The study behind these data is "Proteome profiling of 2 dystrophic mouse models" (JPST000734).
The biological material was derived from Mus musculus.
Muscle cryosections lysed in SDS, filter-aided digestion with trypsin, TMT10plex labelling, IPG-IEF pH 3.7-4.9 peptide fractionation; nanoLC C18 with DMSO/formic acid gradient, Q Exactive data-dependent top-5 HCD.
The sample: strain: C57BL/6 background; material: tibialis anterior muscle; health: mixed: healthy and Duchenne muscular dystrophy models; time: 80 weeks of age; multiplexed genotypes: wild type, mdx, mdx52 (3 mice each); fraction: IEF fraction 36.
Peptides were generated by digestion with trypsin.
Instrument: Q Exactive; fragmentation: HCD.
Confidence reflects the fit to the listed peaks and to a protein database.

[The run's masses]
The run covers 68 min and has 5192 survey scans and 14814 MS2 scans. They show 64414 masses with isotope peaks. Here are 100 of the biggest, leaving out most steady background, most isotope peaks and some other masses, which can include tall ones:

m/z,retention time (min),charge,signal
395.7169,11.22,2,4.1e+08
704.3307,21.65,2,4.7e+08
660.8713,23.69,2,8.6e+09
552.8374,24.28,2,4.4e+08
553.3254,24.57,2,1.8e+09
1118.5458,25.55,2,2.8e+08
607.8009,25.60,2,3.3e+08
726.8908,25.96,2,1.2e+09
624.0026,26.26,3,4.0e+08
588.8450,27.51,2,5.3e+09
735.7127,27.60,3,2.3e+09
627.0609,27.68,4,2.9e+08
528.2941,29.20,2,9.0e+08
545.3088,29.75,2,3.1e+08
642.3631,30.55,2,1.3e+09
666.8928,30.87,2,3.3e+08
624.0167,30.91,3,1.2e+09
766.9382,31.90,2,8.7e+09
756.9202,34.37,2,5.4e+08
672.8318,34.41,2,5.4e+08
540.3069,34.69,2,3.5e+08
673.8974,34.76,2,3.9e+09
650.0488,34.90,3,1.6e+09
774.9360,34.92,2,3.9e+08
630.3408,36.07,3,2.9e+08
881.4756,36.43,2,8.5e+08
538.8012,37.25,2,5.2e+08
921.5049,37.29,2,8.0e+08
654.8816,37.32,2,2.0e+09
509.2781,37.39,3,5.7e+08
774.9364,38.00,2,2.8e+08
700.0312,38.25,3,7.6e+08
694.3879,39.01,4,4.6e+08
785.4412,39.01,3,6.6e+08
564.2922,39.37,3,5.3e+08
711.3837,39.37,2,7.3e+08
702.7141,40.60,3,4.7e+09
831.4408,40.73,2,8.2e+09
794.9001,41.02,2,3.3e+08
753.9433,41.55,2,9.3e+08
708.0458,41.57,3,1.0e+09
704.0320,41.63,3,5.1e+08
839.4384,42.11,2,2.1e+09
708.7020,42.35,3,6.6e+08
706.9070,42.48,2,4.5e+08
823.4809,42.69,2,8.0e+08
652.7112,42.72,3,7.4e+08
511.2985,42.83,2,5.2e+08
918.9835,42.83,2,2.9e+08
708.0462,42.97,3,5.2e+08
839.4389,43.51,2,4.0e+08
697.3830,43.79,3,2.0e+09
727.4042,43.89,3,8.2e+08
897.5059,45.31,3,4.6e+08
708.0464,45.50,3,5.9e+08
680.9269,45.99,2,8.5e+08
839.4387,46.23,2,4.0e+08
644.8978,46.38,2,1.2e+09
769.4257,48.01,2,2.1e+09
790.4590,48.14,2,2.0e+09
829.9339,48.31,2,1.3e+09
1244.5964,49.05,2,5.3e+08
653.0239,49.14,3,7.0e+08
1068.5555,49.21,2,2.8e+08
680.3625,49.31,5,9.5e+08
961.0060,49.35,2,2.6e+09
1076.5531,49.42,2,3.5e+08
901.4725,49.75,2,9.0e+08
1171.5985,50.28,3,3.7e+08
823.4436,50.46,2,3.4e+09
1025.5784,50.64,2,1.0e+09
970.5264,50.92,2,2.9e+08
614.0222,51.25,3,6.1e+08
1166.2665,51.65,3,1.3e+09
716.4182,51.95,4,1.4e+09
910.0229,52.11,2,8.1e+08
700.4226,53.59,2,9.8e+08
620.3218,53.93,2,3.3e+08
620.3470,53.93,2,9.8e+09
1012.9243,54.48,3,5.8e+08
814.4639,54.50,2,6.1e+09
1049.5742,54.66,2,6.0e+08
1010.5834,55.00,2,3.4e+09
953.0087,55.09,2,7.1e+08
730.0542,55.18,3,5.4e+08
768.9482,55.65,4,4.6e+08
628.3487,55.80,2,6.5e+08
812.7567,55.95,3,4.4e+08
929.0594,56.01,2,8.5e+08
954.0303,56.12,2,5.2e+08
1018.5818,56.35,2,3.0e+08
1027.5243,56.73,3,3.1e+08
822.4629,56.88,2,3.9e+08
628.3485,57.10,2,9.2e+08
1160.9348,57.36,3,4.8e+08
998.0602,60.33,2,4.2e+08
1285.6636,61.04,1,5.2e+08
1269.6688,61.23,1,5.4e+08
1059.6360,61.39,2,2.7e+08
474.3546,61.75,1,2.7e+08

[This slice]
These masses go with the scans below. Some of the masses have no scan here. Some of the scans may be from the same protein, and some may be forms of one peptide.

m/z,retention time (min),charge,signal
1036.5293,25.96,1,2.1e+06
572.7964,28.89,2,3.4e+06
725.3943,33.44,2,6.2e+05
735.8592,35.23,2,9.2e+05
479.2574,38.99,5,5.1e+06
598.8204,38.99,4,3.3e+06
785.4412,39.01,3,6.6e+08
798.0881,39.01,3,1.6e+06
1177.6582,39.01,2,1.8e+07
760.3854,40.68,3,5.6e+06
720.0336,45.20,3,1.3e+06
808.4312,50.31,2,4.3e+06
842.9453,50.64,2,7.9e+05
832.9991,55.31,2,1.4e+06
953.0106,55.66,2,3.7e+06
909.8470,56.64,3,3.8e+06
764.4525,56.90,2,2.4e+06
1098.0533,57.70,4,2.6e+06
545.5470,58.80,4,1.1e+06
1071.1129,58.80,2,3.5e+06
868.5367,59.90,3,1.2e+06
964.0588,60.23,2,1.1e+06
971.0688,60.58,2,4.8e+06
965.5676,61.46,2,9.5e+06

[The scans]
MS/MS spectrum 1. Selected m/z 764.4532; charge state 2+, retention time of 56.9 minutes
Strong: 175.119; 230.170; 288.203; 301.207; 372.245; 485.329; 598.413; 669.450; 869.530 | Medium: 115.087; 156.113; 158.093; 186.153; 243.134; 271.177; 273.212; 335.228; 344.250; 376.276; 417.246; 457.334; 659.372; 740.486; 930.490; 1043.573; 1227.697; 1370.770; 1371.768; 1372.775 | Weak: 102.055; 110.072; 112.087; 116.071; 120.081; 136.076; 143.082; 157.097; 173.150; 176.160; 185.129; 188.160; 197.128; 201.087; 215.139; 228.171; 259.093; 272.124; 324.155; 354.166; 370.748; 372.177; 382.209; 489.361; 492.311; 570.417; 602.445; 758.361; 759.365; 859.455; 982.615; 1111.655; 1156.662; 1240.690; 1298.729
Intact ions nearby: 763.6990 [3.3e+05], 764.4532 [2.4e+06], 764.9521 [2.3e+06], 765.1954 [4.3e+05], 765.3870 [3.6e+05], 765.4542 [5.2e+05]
Top hit: [TMT6plex]-AALLAAELEELR (prob. 99%)
Protein: Myosin-7B (Myh7b, A2AQP0)
Annotation: imm(E) = 102.055; imm(R-17) = 112.087; internal AA-28 = 115.087; internal AA = 143.082; y1-17 = 158.093; y1 = 175.119; internal AL = 185.129; internal AE = 201.087; internal EL-28 = 215.139; intact tag = 230.170; internal EL = 243.134; internal EE = 259.093; y2-17 = 271.177; internal AAE = 272.124; a1 = 273.212; y2 = 288.203; b1 = 301.207; a2 = 344.250; internal ELE-18 = 354.166; internal ELE = 372.177; b2 = 372.245; y3 = 417.246; a3 = 457.334; b3 = 485.329; a4 = 570.417; b4 = 598.413; y5 = 659.372; b5 = 669.450; b6 = 740.486; y7 = 859.455; b7 = 869.530; y8 = 930.490; b8 = 982.615; y9 = 1043.573; b9 = 1111.655; y10 = 1156.662; y11 = 1227.697; b10 = 1240.690

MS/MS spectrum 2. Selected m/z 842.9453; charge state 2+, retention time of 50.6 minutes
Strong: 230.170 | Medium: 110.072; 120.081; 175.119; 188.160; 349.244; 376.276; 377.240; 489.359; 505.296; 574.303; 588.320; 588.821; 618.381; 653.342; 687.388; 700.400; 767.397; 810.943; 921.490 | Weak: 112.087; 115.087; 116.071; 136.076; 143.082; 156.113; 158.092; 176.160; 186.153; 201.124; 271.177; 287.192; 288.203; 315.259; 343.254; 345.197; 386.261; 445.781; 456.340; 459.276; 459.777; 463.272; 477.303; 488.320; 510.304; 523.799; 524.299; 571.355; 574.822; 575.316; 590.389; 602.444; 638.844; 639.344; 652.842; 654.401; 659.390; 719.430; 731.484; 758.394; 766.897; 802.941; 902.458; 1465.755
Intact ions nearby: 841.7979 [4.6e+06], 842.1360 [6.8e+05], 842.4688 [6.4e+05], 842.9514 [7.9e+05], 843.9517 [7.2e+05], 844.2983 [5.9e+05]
Top hit: [TMT6plex]-FQLTSDEM[Oxidation]SLLR (prob. 99%)
Protein: Conserved oligomeric Golgi complex subunit 6 (Cog6, Q8R3I3)
Annotation: imm(R-17) = 112.087; imm(F) = 120.081; y1-17 = 158.092; y1 = 175.119; intact tag = 230.170; y2-17 = 271.177; y2 = 288.203; a1 = 349.244; b1 = 377.240; a2 = 477.303; y4 = 488.320; b2 = 505.296; y5-64 = 571.355; a3 = 590.389; b3 = 618.381; y6-64 = 700.400; b4 = 719.430; p-64^2 = 810.943; y8-64 = 902.458; b6 = 921.490

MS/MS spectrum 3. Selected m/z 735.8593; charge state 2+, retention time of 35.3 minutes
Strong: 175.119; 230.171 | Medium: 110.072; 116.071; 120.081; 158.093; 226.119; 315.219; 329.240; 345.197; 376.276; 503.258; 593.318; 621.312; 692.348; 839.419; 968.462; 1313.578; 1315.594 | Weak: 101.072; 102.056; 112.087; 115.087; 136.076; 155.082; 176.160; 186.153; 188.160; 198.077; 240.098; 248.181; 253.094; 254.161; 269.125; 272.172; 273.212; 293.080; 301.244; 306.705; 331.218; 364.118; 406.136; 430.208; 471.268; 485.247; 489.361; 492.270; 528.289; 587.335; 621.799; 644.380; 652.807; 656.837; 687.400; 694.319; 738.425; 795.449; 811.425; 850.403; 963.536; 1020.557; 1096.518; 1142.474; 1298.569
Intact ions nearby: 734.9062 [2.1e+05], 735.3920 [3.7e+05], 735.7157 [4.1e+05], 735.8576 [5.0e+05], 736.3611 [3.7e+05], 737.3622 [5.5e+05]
Top hit: [TMT6plex]-VM[Dioxidation]EAFEQAER (prob. 90%)
Protein: 2-oxoisovalerate dehydrogenase subunit alpha, mitochondrial (Bckdha, P50136)
Annotation: imm(Q) = 101.072; imm(E) = 102.056; imm(R-17) = 112.087; imm(F) = 120.081; y1-17 = 158.093; y1 = 175.119; intact tag = 230.171; a1 = 301.244; b1 = 329.240; internal M[Dioxidation]EA = 364.118; y4-18 = 485.247; b2 = 492.270; y4 = 503.258; a3 = 593.318; b3 = 621.312; b4 = 692.348; a5 = 811.425; b5 = 839.419; y7 = 850.403; b6 = 968.462; b7 = 1096.518; y9 = 1142.474

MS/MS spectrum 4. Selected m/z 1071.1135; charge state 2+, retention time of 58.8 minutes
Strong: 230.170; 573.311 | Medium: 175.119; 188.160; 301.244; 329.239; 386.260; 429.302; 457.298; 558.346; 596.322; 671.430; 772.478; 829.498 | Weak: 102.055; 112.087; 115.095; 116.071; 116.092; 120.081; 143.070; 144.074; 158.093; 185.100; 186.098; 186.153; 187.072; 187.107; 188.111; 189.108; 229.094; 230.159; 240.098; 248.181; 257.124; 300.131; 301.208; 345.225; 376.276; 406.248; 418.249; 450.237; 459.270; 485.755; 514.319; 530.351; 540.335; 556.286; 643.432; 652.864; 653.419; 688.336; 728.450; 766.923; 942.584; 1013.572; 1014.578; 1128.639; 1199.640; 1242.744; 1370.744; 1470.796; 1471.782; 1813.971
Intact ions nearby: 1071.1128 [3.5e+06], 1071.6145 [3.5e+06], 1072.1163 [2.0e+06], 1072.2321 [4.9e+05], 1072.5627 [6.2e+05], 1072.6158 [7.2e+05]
Top hit: [TMT6plex]-VGATLTGIGELVLDNNAVR (prob. 99%)
Protein: Mitochondrial ubiquitin ligase activator of NFKB 1 (Mul1, Q8VCM5)
Annotation: imm(E) = 102.055; imm(R-17) = 112.087; y1-17 = 158.093; y1 = 175.119; internal GE = 187.072; internal NN = 229.094; intact tag = 230.170; internal NNA = 300.131; a1 = 301.244; b1 = 329.239; y3 = 345.225; b2 = 386.260; a3 = 429.302; b3 = 457.298; y4 = 459.270; a4 = 530.351; b4-18 = 540.335; y5-17 = 556.286; b4 = 558.346; y5 = 573.311; a5 = 643.432; b5-18 = 653.419; b5 = 671.430; y6 = 688.336; b6 = 772.478; b7 = 829.498; b8 = 942.584; y9 = 1013.572; y9+i = 1014.578; b10 = 1128.639; y11 = 1199.640; y14 = 1470.796

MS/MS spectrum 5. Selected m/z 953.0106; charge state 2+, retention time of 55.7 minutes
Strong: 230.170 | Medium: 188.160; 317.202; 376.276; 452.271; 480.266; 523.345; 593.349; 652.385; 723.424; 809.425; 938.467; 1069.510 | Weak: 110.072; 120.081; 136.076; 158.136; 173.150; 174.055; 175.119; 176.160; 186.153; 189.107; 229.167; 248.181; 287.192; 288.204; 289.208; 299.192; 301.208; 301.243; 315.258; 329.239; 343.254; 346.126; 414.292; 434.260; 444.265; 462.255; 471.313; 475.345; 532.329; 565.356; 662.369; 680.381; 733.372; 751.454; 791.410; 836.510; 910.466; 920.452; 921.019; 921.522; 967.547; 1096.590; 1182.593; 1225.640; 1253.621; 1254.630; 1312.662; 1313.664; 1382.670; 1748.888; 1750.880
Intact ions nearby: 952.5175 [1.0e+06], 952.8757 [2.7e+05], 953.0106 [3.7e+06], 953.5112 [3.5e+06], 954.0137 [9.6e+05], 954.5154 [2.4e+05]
Top hit: [TMT6plex]-SYLSEEMIAEFK[TMT6plex] (prob. 99%)
Protein: Troponin C, skeletal muscle (Tnnc2, P20801)
Annotation: imm(F) = 120.081; imm(Y) = 136.076; intact tag = 230.170; a1 = 289.208; b1 = 317.202; internal SEE = 346.126; y1 = 376.276; a2 = 452.271; b2-18 = 462.255; b2 = 480.266; y2 = 523.345; a3 = 565.356; b3 = 593.349; y3 = 652.385; b4-18 = 662.369; b4 = 680.381; y4 = 723.424; b5-18 = 791.410; b5 = 809.425; y5 = 836.510; a6 = 910.466; b6-18 = 920.452; b6 = 938.467; y6 = 967.547; b7 = 1069.510; y7 = 1096.590; b8 = 1182.593; y8 = 1225.640; b9 = 1253.621; b9+i = 1254.630; y9 = 1312.662; b10 = 1382.670

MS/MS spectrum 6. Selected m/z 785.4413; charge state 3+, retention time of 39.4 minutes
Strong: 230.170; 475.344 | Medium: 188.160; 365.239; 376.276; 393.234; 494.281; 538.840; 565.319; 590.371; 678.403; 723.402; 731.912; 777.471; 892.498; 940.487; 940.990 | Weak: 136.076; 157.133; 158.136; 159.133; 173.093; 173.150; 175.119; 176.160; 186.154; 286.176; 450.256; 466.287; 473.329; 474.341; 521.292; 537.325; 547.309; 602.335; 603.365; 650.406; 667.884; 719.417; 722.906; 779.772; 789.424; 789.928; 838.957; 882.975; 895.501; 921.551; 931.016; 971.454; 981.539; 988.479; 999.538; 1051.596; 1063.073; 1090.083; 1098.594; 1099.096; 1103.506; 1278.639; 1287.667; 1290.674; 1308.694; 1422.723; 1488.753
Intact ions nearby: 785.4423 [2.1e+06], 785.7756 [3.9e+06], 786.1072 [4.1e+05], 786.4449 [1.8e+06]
Top hit: [TMT6plex]-YTALVDQEEK[TMT6plex]EDVK[TMT6plex] (prob. 99%)
Protein: ATP synthase peripheral stalk subunit d, mitochondrial (Atp5pd, Q9DCX2)
Annotation: imm(Y) = 136.076; internal TA = 173.093; intact tag = 230.170; internal TAL = 286.176; a1 = 365.239; y1 = 376.276; b1 = 393.234; a2 = 466.287; y2 = 475.344; b2 = 494.281; a3 = 537.325; y5^2 = 538.840; b3-18 = 547.309; b3 = 565.319; y3 = 590.371; internal K[TMT6plex]ED = 602.335; y6^2 = 603.365; a4 = 650.406; y7^2 = 667.884; b4 = 678.403; y4 = 719.417; y8-18^2 = 722.906; y8-17^2 = 723.402; y8^2 = 731.912; b5 = 777.471; p-17^3 = 779.772; y9^2 = 789.424; y9^2+i = 789.928; y10^2 = 838.957; b11^2 = 882.975; b6 = 892.498; y11^2 = 895.501; y12^2 = 931.016; b12^2 = 940.487; b12^2+i = 940.990; y13^2 = 981.539; b9 = 1278.639

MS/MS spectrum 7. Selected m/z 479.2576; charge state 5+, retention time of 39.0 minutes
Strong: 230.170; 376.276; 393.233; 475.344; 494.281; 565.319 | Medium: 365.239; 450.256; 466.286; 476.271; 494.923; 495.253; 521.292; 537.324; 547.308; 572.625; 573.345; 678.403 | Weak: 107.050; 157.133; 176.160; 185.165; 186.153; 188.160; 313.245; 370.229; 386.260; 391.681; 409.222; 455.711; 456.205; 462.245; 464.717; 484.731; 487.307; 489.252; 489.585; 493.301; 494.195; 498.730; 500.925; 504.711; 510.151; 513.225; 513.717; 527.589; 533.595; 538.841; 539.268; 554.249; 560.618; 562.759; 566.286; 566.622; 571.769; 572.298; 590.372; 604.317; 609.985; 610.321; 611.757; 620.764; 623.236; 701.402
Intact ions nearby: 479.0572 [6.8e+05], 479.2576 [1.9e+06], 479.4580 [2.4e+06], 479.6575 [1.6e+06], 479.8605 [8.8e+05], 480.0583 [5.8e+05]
Relative to scan 6, the neutral mass is about 37.95 Da heavier. The peaks in common include scan 6's b1, b2, b3, b4, y1, y2, y3 and y5^2.
Top hit: [TMT6plex]-YTALVDQEEK[TMT6plex]EDVK[TMT6plex] with a calcium ion in place of two protons (+37.947 Da) (unlocalised) (prob. 90%)
Protein: ATP synthase peripheral stalk subunit d, mitochondrial (Atp5pd, Q9DCX2)
Annotation: intact tag = 230.170; a1 = 365.239; y1 = 376.276; b1 = 393.233; a2 = 466.286; y2 = 475.344; b2-18 = 476.271; internal EK[TMT6plex] = 487.307; internal LVD[Cation:Ca]Q = 494.195; b2 = 494.281; internal VD[Cation:Ca]QE = 510.151; a3 = 537.324; y5^2 = 538.841; y9^3 = 539.268; b3-18 = 547.308; b3 = 565.319; y3-17 = 573.345; y3 = 590.372; y11^3 = 609.985; y11^3+i = 610.321; b4 = 678.403; y4-18 = 701.402

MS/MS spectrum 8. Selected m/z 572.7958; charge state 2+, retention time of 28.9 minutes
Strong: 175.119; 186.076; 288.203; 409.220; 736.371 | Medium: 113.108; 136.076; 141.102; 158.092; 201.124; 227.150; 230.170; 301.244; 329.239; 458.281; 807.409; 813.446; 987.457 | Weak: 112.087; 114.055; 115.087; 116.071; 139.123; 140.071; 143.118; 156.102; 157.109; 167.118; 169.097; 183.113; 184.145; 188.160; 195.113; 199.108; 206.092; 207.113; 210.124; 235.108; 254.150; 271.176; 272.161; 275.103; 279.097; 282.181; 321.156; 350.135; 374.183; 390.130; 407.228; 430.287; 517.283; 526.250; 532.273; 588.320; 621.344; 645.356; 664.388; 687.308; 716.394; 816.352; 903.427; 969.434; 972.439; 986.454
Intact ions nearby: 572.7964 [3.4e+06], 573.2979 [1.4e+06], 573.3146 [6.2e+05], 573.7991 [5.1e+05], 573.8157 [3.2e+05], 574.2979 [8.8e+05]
Top hit: [TMT6plex]-VEYDAYR (prob. 99%)
Protein: Isoform 2 of Arfaptin-1 (Arfip1, G5E8V9-2) (or a close relative)
Annotation: imm(R-17) = 112.087; imm(Y) = 136.076; y1-18 = 157.109; y1-17 = 158.092; y1 = 175.119; intact tag = 230.170; a1 = 301.244; y2-17 = 321.156; b1 = 329.239; internal YDA = 350.135; y3 = 409.220; a2 = 430.287; b2 = 458.281; b3 = 621.344; y5 = 687.308; b4 = 736.371; b5 = 807.409; y6 = 816.352

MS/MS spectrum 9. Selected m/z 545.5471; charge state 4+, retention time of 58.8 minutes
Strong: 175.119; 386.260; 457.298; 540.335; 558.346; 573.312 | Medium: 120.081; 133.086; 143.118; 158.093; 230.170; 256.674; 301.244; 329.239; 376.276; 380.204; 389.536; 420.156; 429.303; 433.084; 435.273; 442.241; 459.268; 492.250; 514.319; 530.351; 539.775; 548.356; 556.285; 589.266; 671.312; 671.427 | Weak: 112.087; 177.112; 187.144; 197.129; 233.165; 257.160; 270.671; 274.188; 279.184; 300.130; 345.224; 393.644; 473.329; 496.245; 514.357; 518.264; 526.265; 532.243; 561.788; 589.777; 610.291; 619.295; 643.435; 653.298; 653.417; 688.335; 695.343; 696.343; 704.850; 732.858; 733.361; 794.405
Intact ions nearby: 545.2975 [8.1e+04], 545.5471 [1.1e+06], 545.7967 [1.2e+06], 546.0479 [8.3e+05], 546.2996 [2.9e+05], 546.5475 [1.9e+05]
Against scan 4, the neutral mass is about 37.95 Da heavier. Recurring here: that scan's b2, b3, b4, b5, y1, y3, y4 and y5.
Top hit: [TMT6plex]-VGATLTGIGELVLDNNAVR plus a calcium ion in place of two protons (+37.947 Da), site not determined (prob. 90%)
Protein: Mitochondrial ubiquitin ligase activator of NFKB 1 (Mul1, Q8VCM5)
Annotation: imm(R-17) = 112.087; y1-17 = 158.093; y1 = 175.119; intact tag = 230.170; y2-17 = 257.160; y2 = 274.188; internal NNA = 300.130; a1 = 301.244; b1 = 329.239; y3 = 345.224; b2 = 386.260; a3 = 429.303; y4-17 = 442.241; b3 = 457.298; y4 = 459.268; y9^2 = 526.265; a4 = 530.351; b4-18 = 540.335; y5-17 = 556.285; b4 = 558.346; y5 = 573.312; y11-18^2 = 610.291; y11^2 = 619.295; a5 = 643.435; b5-18 = 653.417; b5 = 671.427; y13-18^2 = 695.343

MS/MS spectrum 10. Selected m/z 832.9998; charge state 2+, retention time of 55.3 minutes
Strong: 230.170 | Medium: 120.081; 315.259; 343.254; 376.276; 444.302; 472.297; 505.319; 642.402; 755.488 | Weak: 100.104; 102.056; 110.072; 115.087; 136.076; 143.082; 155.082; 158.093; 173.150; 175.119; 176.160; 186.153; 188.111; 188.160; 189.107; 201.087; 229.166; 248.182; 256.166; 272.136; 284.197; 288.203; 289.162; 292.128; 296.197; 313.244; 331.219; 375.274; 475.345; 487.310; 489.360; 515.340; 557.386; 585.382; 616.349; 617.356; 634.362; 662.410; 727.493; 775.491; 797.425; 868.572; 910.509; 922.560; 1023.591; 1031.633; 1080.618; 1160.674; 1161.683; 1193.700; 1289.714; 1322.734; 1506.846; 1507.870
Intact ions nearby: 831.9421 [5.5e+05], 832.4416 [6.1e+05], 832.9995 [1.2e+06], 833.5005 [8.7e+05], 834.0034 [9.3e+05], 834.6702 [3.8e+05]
Top hit: [TMT6plex]-IELGLLYEEK[TMT6plex] (prob. 99%)
Protein: Myotubularin-related protein 5 (Sbf1, Q6ZPE2)
Annotation: imm(E) = 102.056; imm(Y) = 136.076; intact tag = 230.170; internal LGL = 284.197; a1 = 315.259; b1 = 343.254; y1 = 376.276; a2 = 444.302; b2 = 472.297; y2-18 = 487.310; y2 = 505.319; a3 = 557.386; b3 = 585.382; y3-18 = 616.349; y3 = 634.362; b4 = 642.402; a5 = 727.493; b5 = 755.488; y4 = 797.425; b6 = 868.572; y5 = 910.509; y6 = 1023.591; b7 = 1031.633; y7 = 1080.618; b8 = 1160.674; b8+i = 1161.683; y8 = 1193.700; b9 = 1289.714; y9 = 1322.734

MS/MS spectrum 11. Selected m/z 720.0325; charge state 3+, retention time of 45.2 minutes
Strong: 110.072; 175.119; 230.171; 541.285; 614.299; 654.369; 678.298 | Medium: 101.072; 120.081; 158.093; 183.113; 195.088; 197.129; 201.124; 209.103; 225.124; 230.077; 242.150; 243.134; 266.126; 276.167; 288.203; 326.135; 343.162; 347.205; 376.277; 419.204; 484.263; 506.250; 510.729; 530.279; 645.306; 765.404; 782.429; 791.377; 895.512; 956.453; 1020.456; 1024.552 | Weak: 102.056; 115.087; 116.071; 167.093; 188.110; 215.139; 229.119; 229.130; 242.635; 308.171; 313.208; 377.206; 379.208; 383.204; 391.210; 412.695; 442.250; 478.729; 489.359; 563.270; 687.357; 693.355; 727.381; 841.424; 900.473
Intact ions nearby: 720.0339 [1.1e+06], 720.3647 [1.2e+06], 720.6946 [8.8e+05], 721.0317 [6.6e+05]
Top hit: [TMT6plex]-M[Oxidation]EGDLNDLELQLGHATR selected as M+1 (prob. 99%)
Protein: Myosin-7B (Myh7b, A2AQP0)
Annotation: imm(Q) = 101.072; imm(E) = 102.056; imm(H) = 110.072; y1-17 = 158.093; internal GH-28 = 167.093; y1 = 175.119; internal GH = 195.088; internal DL-28 = 201.124; internal HA = 209.103; internal LE-28 = 215.139; internal LE-18 = 225.124; internal DL = 229.119; internal ND = 230.077; intact tag = 230.171; internal LQ = 242.150; y4^2 = 242.635; internal LE = 243.134; internal GHA = 266.126; y2 = 276.167; internal LGH = 308.171; internal DLN = 343.162; y3 = 347.205; b1 = 377.206; internal LGHA = 379.208; y7-17^2 = 383.204; b2-64 = 442.250; y4 = 484.263; b2 = 506.250; y5 = 541.285; b3 = 563.270; b4-64 = 614.299; y6 = 654.369; b4 = 678.298; b5-64 = 727.381; y7-17 = 765.404; y7 = 782.429; b5 = 791.377; b6-64 = 841.424; y8 = 895.512; b7-64 = 956.453; b7 = 1020.456; y9 = 1024.552

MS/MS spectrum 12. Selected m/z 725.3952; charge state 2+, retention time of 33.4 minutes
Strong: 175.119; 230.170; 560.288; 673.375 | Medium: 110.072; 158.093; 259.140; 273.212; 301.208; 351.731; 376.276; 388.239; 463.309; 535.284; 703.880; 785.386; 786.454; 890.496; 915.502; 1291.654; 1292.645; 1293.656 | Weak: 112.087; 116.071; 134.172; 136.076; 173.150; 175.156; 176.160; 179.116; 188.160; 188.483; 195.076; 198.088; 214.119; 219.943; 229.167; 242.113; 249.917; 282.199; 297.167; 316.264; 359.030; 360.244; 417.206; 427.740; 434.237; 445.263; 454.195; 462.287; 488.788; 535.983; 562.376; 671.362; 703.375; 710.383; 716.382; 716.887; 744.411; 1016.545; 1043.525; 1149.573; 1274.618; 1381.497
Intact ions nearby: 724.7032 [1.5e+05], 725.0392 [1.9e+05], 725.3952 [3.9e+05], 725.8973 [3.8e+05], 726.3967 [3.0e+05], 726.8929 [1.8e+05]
Top hit: [TMT6plex]-ASGDLLETGTTR (prob. 99%)
Protein: Transforming, acidic coiled-coil containing protein 2 (Tacc2, E9Q8T1)
Annotation: imm(R-17) = 112.087; y1-17 = 158.093; y1 = 175.119; intact tag = 230.170; y2-17 = 259.140; a1 = 273.212; b1 = 301.208; a2 = 360.244; b2 = 388.239; y4-17 = 417.206; y4 = 434.237; b3 = 445.263; y5 = 535.284; b4 = 560.288; b5 = 673.375; p-18^2 = 716.382; p-18^2+i = 716.887; b6 = 786.454; y8 = 890.496; b7 = 915.502; b8 = 1016.545; y11 = 1149.573

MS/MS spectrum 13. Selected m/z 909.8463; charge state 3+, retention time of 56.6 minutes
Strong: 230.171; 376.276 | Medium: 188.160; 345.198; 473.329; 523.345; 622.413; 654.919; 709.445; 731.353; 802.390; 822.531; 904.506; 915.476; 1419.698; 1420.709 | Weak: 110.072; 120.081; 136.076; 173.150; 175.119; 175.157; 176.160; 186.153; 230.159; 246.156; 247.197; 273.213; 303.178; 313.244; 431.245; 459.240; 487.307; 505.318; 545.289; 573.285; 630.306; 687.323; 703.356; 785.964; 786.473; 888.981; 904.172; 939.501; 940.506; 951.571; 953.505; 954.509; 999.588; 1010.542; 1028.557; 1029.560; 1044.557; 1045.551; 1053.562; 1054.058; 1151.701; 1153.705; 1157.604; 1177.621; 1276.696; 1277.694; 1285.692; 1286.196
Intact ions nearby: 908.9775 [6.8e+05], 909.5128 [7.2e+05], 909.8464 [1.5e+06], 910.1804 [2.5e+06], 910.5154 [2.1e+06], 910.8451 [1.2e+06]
Top hit: [TMT6plex]-DNNGTALLEFDK[TMT6plex]ELSVFK[TMT6plex] (prob. 99%)
Protein: Inositol polyphosphate-5-phosphatase A (Inpp5a, Q7TNC9)
Annotation: imm(F) = 120.081; intact tag = 230.171; b1 = 345.198; y1 = 376.276; a2 = 431.245; b2 = 459.240; internal K[TMT6plex]E = 487.307; y2 = 523.345; a3 = 545.289; b3 = 573.285; y3 = 622.413; b4 = 630.306; y7^2 = 654.919; a5 = 703.356; y4 = 709.445; b5 = 731.353; y9^2 = 785.964; y9^2+i = 786.473; b6 = 802.390; y5 = 822.531; b12^2 = 888.981; p-17^3 = 904.172; p-17^3+i = 904.506; b7 = 915.476; y6 = 951.571; b13^2 = 953.505; b8-18 = 1010.542; b8 = 1028.557; b8+i = 1029.560; b15-18^2 = 1044.557; b15^2 = 1053.562; b15^2+i = 1054.058; b9 = 1157.604; b11 = 1419.698; b11+i = 1420.709

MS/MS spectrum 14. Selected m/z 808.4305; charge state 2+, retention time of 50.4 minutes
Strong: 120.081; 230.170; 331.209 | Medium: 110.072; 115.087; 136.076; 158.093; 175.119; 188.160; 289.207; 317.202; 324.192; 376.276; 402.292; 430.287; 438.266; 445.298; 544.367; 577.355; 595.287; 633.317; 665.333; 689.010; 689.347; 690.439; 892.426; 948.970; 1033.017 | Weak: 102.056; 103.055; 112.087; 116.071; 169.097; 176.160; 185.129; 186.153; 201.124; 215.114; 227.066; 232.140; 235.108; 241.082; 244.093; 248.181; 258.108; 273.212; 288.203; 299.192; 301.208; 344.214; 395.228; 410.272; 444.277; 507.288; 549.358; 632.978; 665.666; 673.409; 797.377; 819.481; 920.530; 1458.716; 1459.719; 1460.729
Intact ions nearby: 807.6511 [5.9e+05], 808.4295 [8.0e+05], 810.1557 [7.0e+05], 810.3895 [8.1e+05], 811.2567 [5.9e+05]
Top hit: [TMT6plex]-SLFIETYSDVGR (prob. 99%)
Protein: F-box only protein 3 (Fbxo3, Q9DC63)
Annotation: imm(E) = 102.056; imm(R-17) = 112.087; imm(F) = 120.081; imm(Y) = 136.076; y1-17 = 158.093; y1 = 175.119; y2-17 = 215.114; intact tag = 230.170; y2 = 232.140; a1 = 289.207; b1 = 317.202; y3 = 331.209; a2 = 402.292; b2 = 430.287; a3 = 549.358; b3 = 577.355; b4 = 690.439; y7 = 797.377; b5 = 819.481; b6 = 920.530

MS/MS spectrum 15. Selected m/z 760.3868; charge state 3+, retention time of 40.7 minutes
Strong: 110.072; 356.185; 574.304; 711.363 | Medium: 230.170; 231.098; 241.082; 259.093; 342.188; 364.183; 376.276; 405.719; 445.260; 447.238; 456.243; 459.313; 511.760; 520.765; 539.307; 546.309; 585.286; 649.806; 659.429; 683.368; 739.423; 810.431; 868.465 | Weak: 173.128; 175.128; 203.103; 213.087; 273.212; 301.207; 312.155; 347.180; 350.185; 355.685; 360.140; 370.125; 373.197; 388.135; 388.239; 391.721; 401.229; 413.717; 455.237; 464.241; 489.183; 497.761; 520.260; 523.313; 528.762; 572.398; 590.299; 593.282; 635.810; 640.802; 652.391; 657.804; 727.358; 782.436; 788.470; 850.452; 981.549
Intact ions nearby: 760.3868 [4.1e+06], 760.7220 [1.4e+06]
Top hit: [TMT6plex]-ASGEHVTEEEIESLM[Dioxidation]K[TMT6plex] (prob. 90%)
Protein: Troponin C, skeletal muscle (Tnnc2, P20801)
Annotation: imm(H) = 110.072; internal TE-28 = 203.103; internal TE-18 = 213.087; intact tag = 230.170; internal TE = 231.098; internal EE-18 = 241.082; internal EE = 259.093; a1 = 273.212; b1 = 301.207; b5-18^2 = 347.180; b5^2 = 356.185; internal TEE = 360.140; internal EEE-18 = 370.125; y1 = 376.276; internal EEE = 388.135; b2 = 388.239; b6^2 = 405.719; b3 = 445.260; b7-18^2 = 447.238; b7^2 = 456.243; internal TEEE = 489.183; b8-18^2 = 511.760; b8^2 = 520.765; y2 = 539.307; a4 = 546.309; b4 = 574.304; b9^2 = 585.286; b10-18^2 = 640.802; b10^2 = 649.806; y3 = 652.391; a5 = 683.368; b5 = 711.363; y4 = 739.423; a6 = 782.436; b6 = 810.431; y5-18 = 850.452; y5 = 868.465; y6 = 981.549

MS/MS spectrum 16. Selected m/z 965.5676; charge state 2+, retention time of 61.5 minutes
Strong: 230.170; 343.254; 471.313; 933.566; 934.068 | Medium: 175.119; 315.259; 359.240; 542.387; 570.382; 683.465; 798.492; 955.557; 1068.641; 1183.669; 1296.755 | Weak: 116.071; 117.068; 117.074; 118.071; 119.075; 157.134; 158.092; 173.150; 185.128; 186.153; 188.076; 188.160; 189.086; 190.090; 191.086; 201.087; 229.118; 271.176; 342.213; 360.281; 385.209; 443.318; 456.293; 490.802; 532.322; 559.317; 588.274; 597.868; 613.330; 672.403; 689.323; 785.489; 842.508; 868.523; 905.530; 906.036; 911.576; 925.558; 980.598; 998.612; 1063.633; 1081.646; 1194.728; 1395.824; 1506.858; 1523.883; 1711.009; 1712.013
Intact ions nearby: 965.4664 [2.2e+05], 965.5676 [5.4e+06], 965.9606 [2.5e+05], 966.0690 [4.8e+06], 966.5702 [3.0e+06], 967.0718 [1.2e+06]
Top hit: [TMT6plex]-IQVIDISM[Oxidation]ILAEAIR (prob. 99%)
Protein: Ribose-phosphate pyrophosphokinase 1 (Prps1, Q9D7G0) (or a close relative)
Annotation: internal LA-28 = 157.134; y1-17 = 158.092; y1 = 175.119; internal LA = 185.128; internal AE = 201.087; internal ID = 229.118; intact tag = 230.170; y2-17 = 271.176; a1 = 315.259; y3-17 = 342.213; b1 = 343.254; y3 = 359.240; internal LAEA = 385.209; a2 = 443.318; b2 = 471.313; a3 = 542.387; y5 = 559.317; b3 = 570.382; y6 = 672.403; b4 = 683.465; y7 = 785.489; b5 = 798.492; y8-64 = 868.523; b6 = 911.576; p-64^2 = 933.566; p-64^2+i = 934.068; y9-64 = 955.557; b7-18 = 980.598; b7 = 998.612; y10-64 = 1068.641; b8-64 = 1081.646; y11-64 = 1183.669; b9-64 = 1194.728; y12-64 = 1296.755; y13-64 = 1395.824; y14-64 = 1523.883

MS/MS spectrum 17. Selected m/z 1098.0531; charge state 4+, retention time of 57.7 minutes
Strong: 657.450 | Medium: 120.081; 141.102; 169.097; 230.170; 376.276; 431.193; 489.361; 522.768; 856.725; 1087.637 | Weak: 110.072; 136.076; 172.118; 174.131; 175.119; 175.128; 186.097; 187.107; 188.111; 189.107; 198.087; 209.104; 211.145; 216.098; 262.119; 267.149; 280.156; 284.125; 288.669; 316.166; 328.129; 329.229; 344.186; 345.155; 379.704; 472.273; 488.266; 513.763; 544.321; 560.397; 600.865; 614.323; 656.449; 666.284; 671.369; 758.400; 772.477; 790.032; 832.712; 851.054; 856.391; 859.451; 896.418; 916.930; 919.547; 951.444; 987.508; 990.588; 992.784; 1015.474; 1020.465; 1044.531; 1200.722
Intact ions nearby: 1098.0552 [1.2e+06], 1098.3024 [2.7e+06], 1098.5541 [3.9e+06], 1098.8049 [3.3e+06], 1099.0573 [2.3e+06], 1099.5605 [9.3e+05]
Top hit: unidentified

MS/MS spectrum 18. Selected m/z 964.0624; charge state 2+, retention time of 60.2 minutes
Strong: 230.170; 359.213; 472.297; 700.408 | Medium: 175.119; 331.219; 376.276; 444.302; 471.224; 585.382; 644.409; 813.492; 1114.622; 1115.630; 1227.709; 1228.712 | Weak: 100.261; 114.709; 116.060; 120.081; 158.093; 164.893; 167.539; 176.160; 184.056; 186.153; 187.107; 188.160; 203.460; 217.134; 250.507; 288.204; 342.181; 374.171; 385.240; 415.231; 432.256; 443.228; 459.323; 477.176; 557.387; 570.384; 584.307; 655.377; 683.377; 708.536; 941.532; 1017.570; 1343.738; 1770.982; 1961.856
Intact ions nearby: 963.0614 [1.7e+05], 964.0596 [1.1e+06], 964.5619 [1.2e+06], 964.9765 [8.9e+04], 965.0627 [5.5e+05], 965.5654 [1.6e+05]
Top hit: [TMT6plex]-ELIDLPPFEIVTGVR (prob. 99%)
Protein: C->U-editing enzyme APOBEC-2 (Apobec2, Q9WV35)
Annotation: imm(F) = 120.081; y1-17 = 158.093; y1 = 175.119; intact tag = 230.170; a1 = 331.219; internal PPF = 342.181; b1 = 359.213; internal PFE = 374.171; y4-17 = 415.231; y4 = 432.256; a2 = 444.302; internal PPFE = 471.224; b2 = 472.297; a3 = 557.387; internal PPFEI = 584.307; b3 = 585.382; y6 = 644.409; internal PPFEIV = 683.377; b4 = 700.408; b5 = 813.492; y9 = 1017.570; y10 = 1114.622; y10+i = 1115.630; y11 = 1227.709

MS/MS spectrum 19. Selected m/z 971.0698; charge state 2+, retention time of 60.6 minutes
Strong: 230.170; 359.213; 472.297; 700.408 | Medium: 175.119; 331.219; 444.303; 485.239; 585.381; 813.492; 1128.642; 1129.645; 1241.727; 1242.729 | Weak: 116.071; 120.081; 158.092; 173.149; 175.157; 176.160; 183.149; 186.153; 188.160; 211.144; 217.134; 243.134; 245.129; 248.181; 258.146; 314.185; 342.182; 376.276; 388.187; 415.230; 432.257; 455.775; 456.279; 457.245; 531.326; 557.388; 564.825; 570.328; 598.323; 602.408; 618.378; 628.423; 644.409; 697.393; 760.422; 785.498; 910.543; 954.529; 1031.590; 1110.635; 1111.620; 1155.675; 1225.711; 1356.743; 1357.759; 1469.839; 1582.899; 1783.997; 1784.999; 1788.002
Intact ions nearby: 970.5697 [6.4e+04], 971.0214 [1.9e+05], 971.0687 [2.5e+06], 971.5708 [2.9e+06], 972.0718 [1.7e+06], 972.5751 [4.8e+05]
Against scan 18, this peptide measures about 14.01 Da heavier. Shared peaks include that scan's b1, b2, b3, b4, b5, y1, y4 and y6. Moved by the same mass: scan 18's y9 to 1031.590, y10 to 1128.642, y11 to 1241.727.
Top hit: [TMT6plex]-ELIDLPPFE[Methyl]IVTGVR (prob. 85%)
Protein: C->U-editing enzyme APOBEC-2 (Apobec2, Q9WV35)
Annotation: imm(F) = 120.081; y1-17 = 158.092; y1 = 175.119; internal LP-28 = 183.149; internal LP = 211.144; internal PF-28 = 217.134; intact tag = 230.170; internal PF = 245.129; internal VTG = 258.146; y3-17 = 314.185; a1 = 331.219; internal PPF = 342.182; b1 = 359.213; internal PFE[Methyl] = 388.187; y4-17 = 415.230; y4 = 432.257; a2 = 444.303; b2 = 472.297; internal PPFE[Methyl] = 485.239; y5 = 531.326; a3 = 557.388; y10^2 = 564.825; b3 = 585.381; internal PPFE[Methyl]I = 598.323; y6 = 644.409; internal PPFE[Methyl]IV = 697.393; b4 = 700.408; a5 = 785.498; b5 = 813.492; b6 = 910.543; y9 = 1031.590; y10-18 = 1110.635; y10-17 = 1111.620; y10 = 1128.642; y10+i = 1129.645; y11 = 1241.727; y11+i = 1242.729; y12 = 1356.743; y13 = 1469.839

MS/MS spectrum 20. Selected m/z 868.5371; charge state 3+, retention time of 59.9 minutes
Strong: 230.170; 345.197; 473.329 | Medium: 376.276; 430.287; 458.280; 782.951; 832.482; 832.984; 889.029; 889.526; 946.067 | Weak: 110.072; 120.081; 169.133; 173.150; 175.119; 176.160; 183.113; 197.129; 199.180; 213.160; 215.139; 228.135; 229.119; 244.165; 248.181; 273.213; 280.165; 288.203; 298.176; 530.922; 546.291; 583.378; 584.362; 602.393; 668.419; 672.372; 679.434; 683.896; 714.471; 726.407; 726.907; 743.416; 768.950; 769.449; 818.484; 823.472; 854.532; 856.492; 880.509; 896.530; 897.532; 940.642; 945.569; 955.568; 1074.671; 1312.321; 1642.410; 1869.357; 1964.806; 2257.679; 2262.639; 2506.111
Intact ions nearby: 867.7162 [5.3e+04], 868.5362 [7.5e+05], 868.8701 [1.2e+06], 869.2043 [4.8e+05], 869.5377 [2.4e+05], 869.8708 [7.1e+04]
Top hit: [TMT6plex]-DIPLLDRDNIGLVLLLQPK[TMT6plex] (prob. 99%)
Protein: Protein angel homolog 2 (Angel2, Q8K1C0)
Annotation: internal LV = 213.160; internal NI = 228.135; internal LD = 229.119; intact tag = 230.170; b1 = 345.197; y1 = 376.276; a2 = 430.287; b2 = 458.280; y2 = 473.329; y3-18 = 583.378; y3-17 = 584.362; b4 = 668.419; y4 = 714.471; b11^2 = 726.407; b11^2+i = 726.907; b12^2 = 782.951; b13-18^2 = 823.472; b13^2 = 832.482; b13^2+i = 832.984; y13^2 = 854.532; b14-17^2 = 880.509; b14^2 = 889.029; b14^2+i = 889.526; b6 = 896.530; b6+i = 897.532; y6 = 940.642; b15^2 = 945.569; b15^2+i = 946.067

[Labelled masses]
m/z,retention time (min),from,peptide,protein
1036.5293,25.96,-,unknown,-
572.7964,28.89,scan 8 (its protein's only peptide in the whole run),[TMT6plex]-VEYDAYR,Arfip1 (or a close relative) (rests on one peptide)
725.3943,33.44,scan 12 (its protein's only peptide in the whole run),[TMT6plex]-ASGDLLETGTTR,Tacc2 (rests on one peptide)
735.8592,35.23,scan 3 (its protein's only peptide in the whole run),[TMT6plex]-VM[Dioxidation]EAFEQAER,Bckdha (rests on one peptide)
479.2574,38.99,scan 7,[TMT6plex]-YTALVDQEEK[TMT6plex]EDVK[TMT6plex] + a calcium ion in place of two protons (+37.947 Da) (site open),Atp5pd
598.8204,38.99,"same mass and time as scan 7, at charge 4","[TMT6plex]-YTALVDQEEK[TMT6plex]EDVK[TMT6plex] plus a calcium ion in place of two protons (+37.947 Da), site not determined",Atp5pd
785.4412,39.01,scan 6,[TMT6plex]-YTALVDQEEK[TMT6plex]EDVK[TMT6plex],Atp5pd
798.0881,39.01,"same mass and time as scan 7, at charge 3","[TMT6plex]-YTALVDQEEK[TMT6plex]EDVK[TMT6plex], carrying a calcium ion in place of two protons (+37.947 Da) at an undetermined site",Atp5pd
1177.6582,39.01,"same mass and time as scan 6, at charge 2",[TMT6plex]-YTALVDQEEK[TMT6plex]EDVK[TMT6plex],Atp5pd
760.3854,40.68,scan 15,[TMT6plex]-ASGEHVTEEEIESLM[Dioxidation]K[TMT6plex],Tnnc2
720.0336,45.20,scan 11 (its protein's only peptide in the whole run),[TMT6plex]-M[Oxidation]EGDLNDLELQLGHATR selected as M+1,Myh7b (rests on one peptide)
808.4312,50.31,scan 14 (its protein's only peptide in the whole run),[TMT6plex]-SLFIETYSDVGR,Fbxo3 (rests on one peptide)
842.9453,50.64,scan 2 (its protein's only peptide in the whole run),[TMT6plex]-FQLTSDEM[Oxidation]SLLR,Cog6 (rests on one peptide)
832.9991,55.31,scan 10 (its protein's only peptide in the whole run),[TMT6plex]-IELGLLYEEK[TMT6plex],Sbf1 (rests on one peptide)
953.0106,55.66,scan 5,[TMT6plex]-SYLSEEMIAEFK[TMT6plex],Tnnc2
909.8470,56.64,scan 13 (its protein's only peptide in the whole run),[TMT6plex]-DNNGTALLEFDK[TMT6plex]ELSVFK[TMT6plex],Inpp5a (rests on one peptide)
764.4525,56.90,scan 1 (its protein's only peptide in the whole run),[TMT6plex]-AALLAAELEELR,Myh7b (rests on one peptide)
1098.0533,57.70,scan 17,unknown,-
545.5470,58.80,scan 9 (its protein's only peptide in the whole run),"[TMT6plex]-VGATLTGIGELVLDNNAVR, carrying a calcium ion in place of two protons (+37.947 Da) at an undetermined site",Mul1 (rests on one peptide)
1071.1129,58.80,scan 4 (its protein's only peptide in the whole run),[TMT6plex]-VGATLTGIGELVLDNNAVR,Mul1 (rests on one peptide)
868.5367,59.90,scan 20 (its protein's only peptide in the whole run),[TMT6plex]-DIPLLDRDNIGLVLLLQPK[TMT6plex],Angel2 (rests on one peptide)
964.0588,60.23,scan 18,[TMT6plex]-ELIDLPPFEIVTGVR,Apobec2
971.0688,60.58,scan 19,[TMT6plex]-ELIDLPPFE[Methyl]IVTGVR,Apobec2
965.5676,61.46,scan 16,[TMT6plex]-IQVIDISM[Oxidation]ILAEAIR,Prps1 (or a close relative)

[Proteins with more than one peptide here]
- Scans 1 and 11: 2 peptides of Myosin-7B (Myh7b, A2AQP0). These scans cover residues 1625-1641 and 1685-1696 of its 1941 residues.
- Scans 5 and 15: 2 peptides of Troponin C, skeletal muscle (Tnnc2, P20801). These scans cover residues 10-21 and 122-137 of its 160 residues.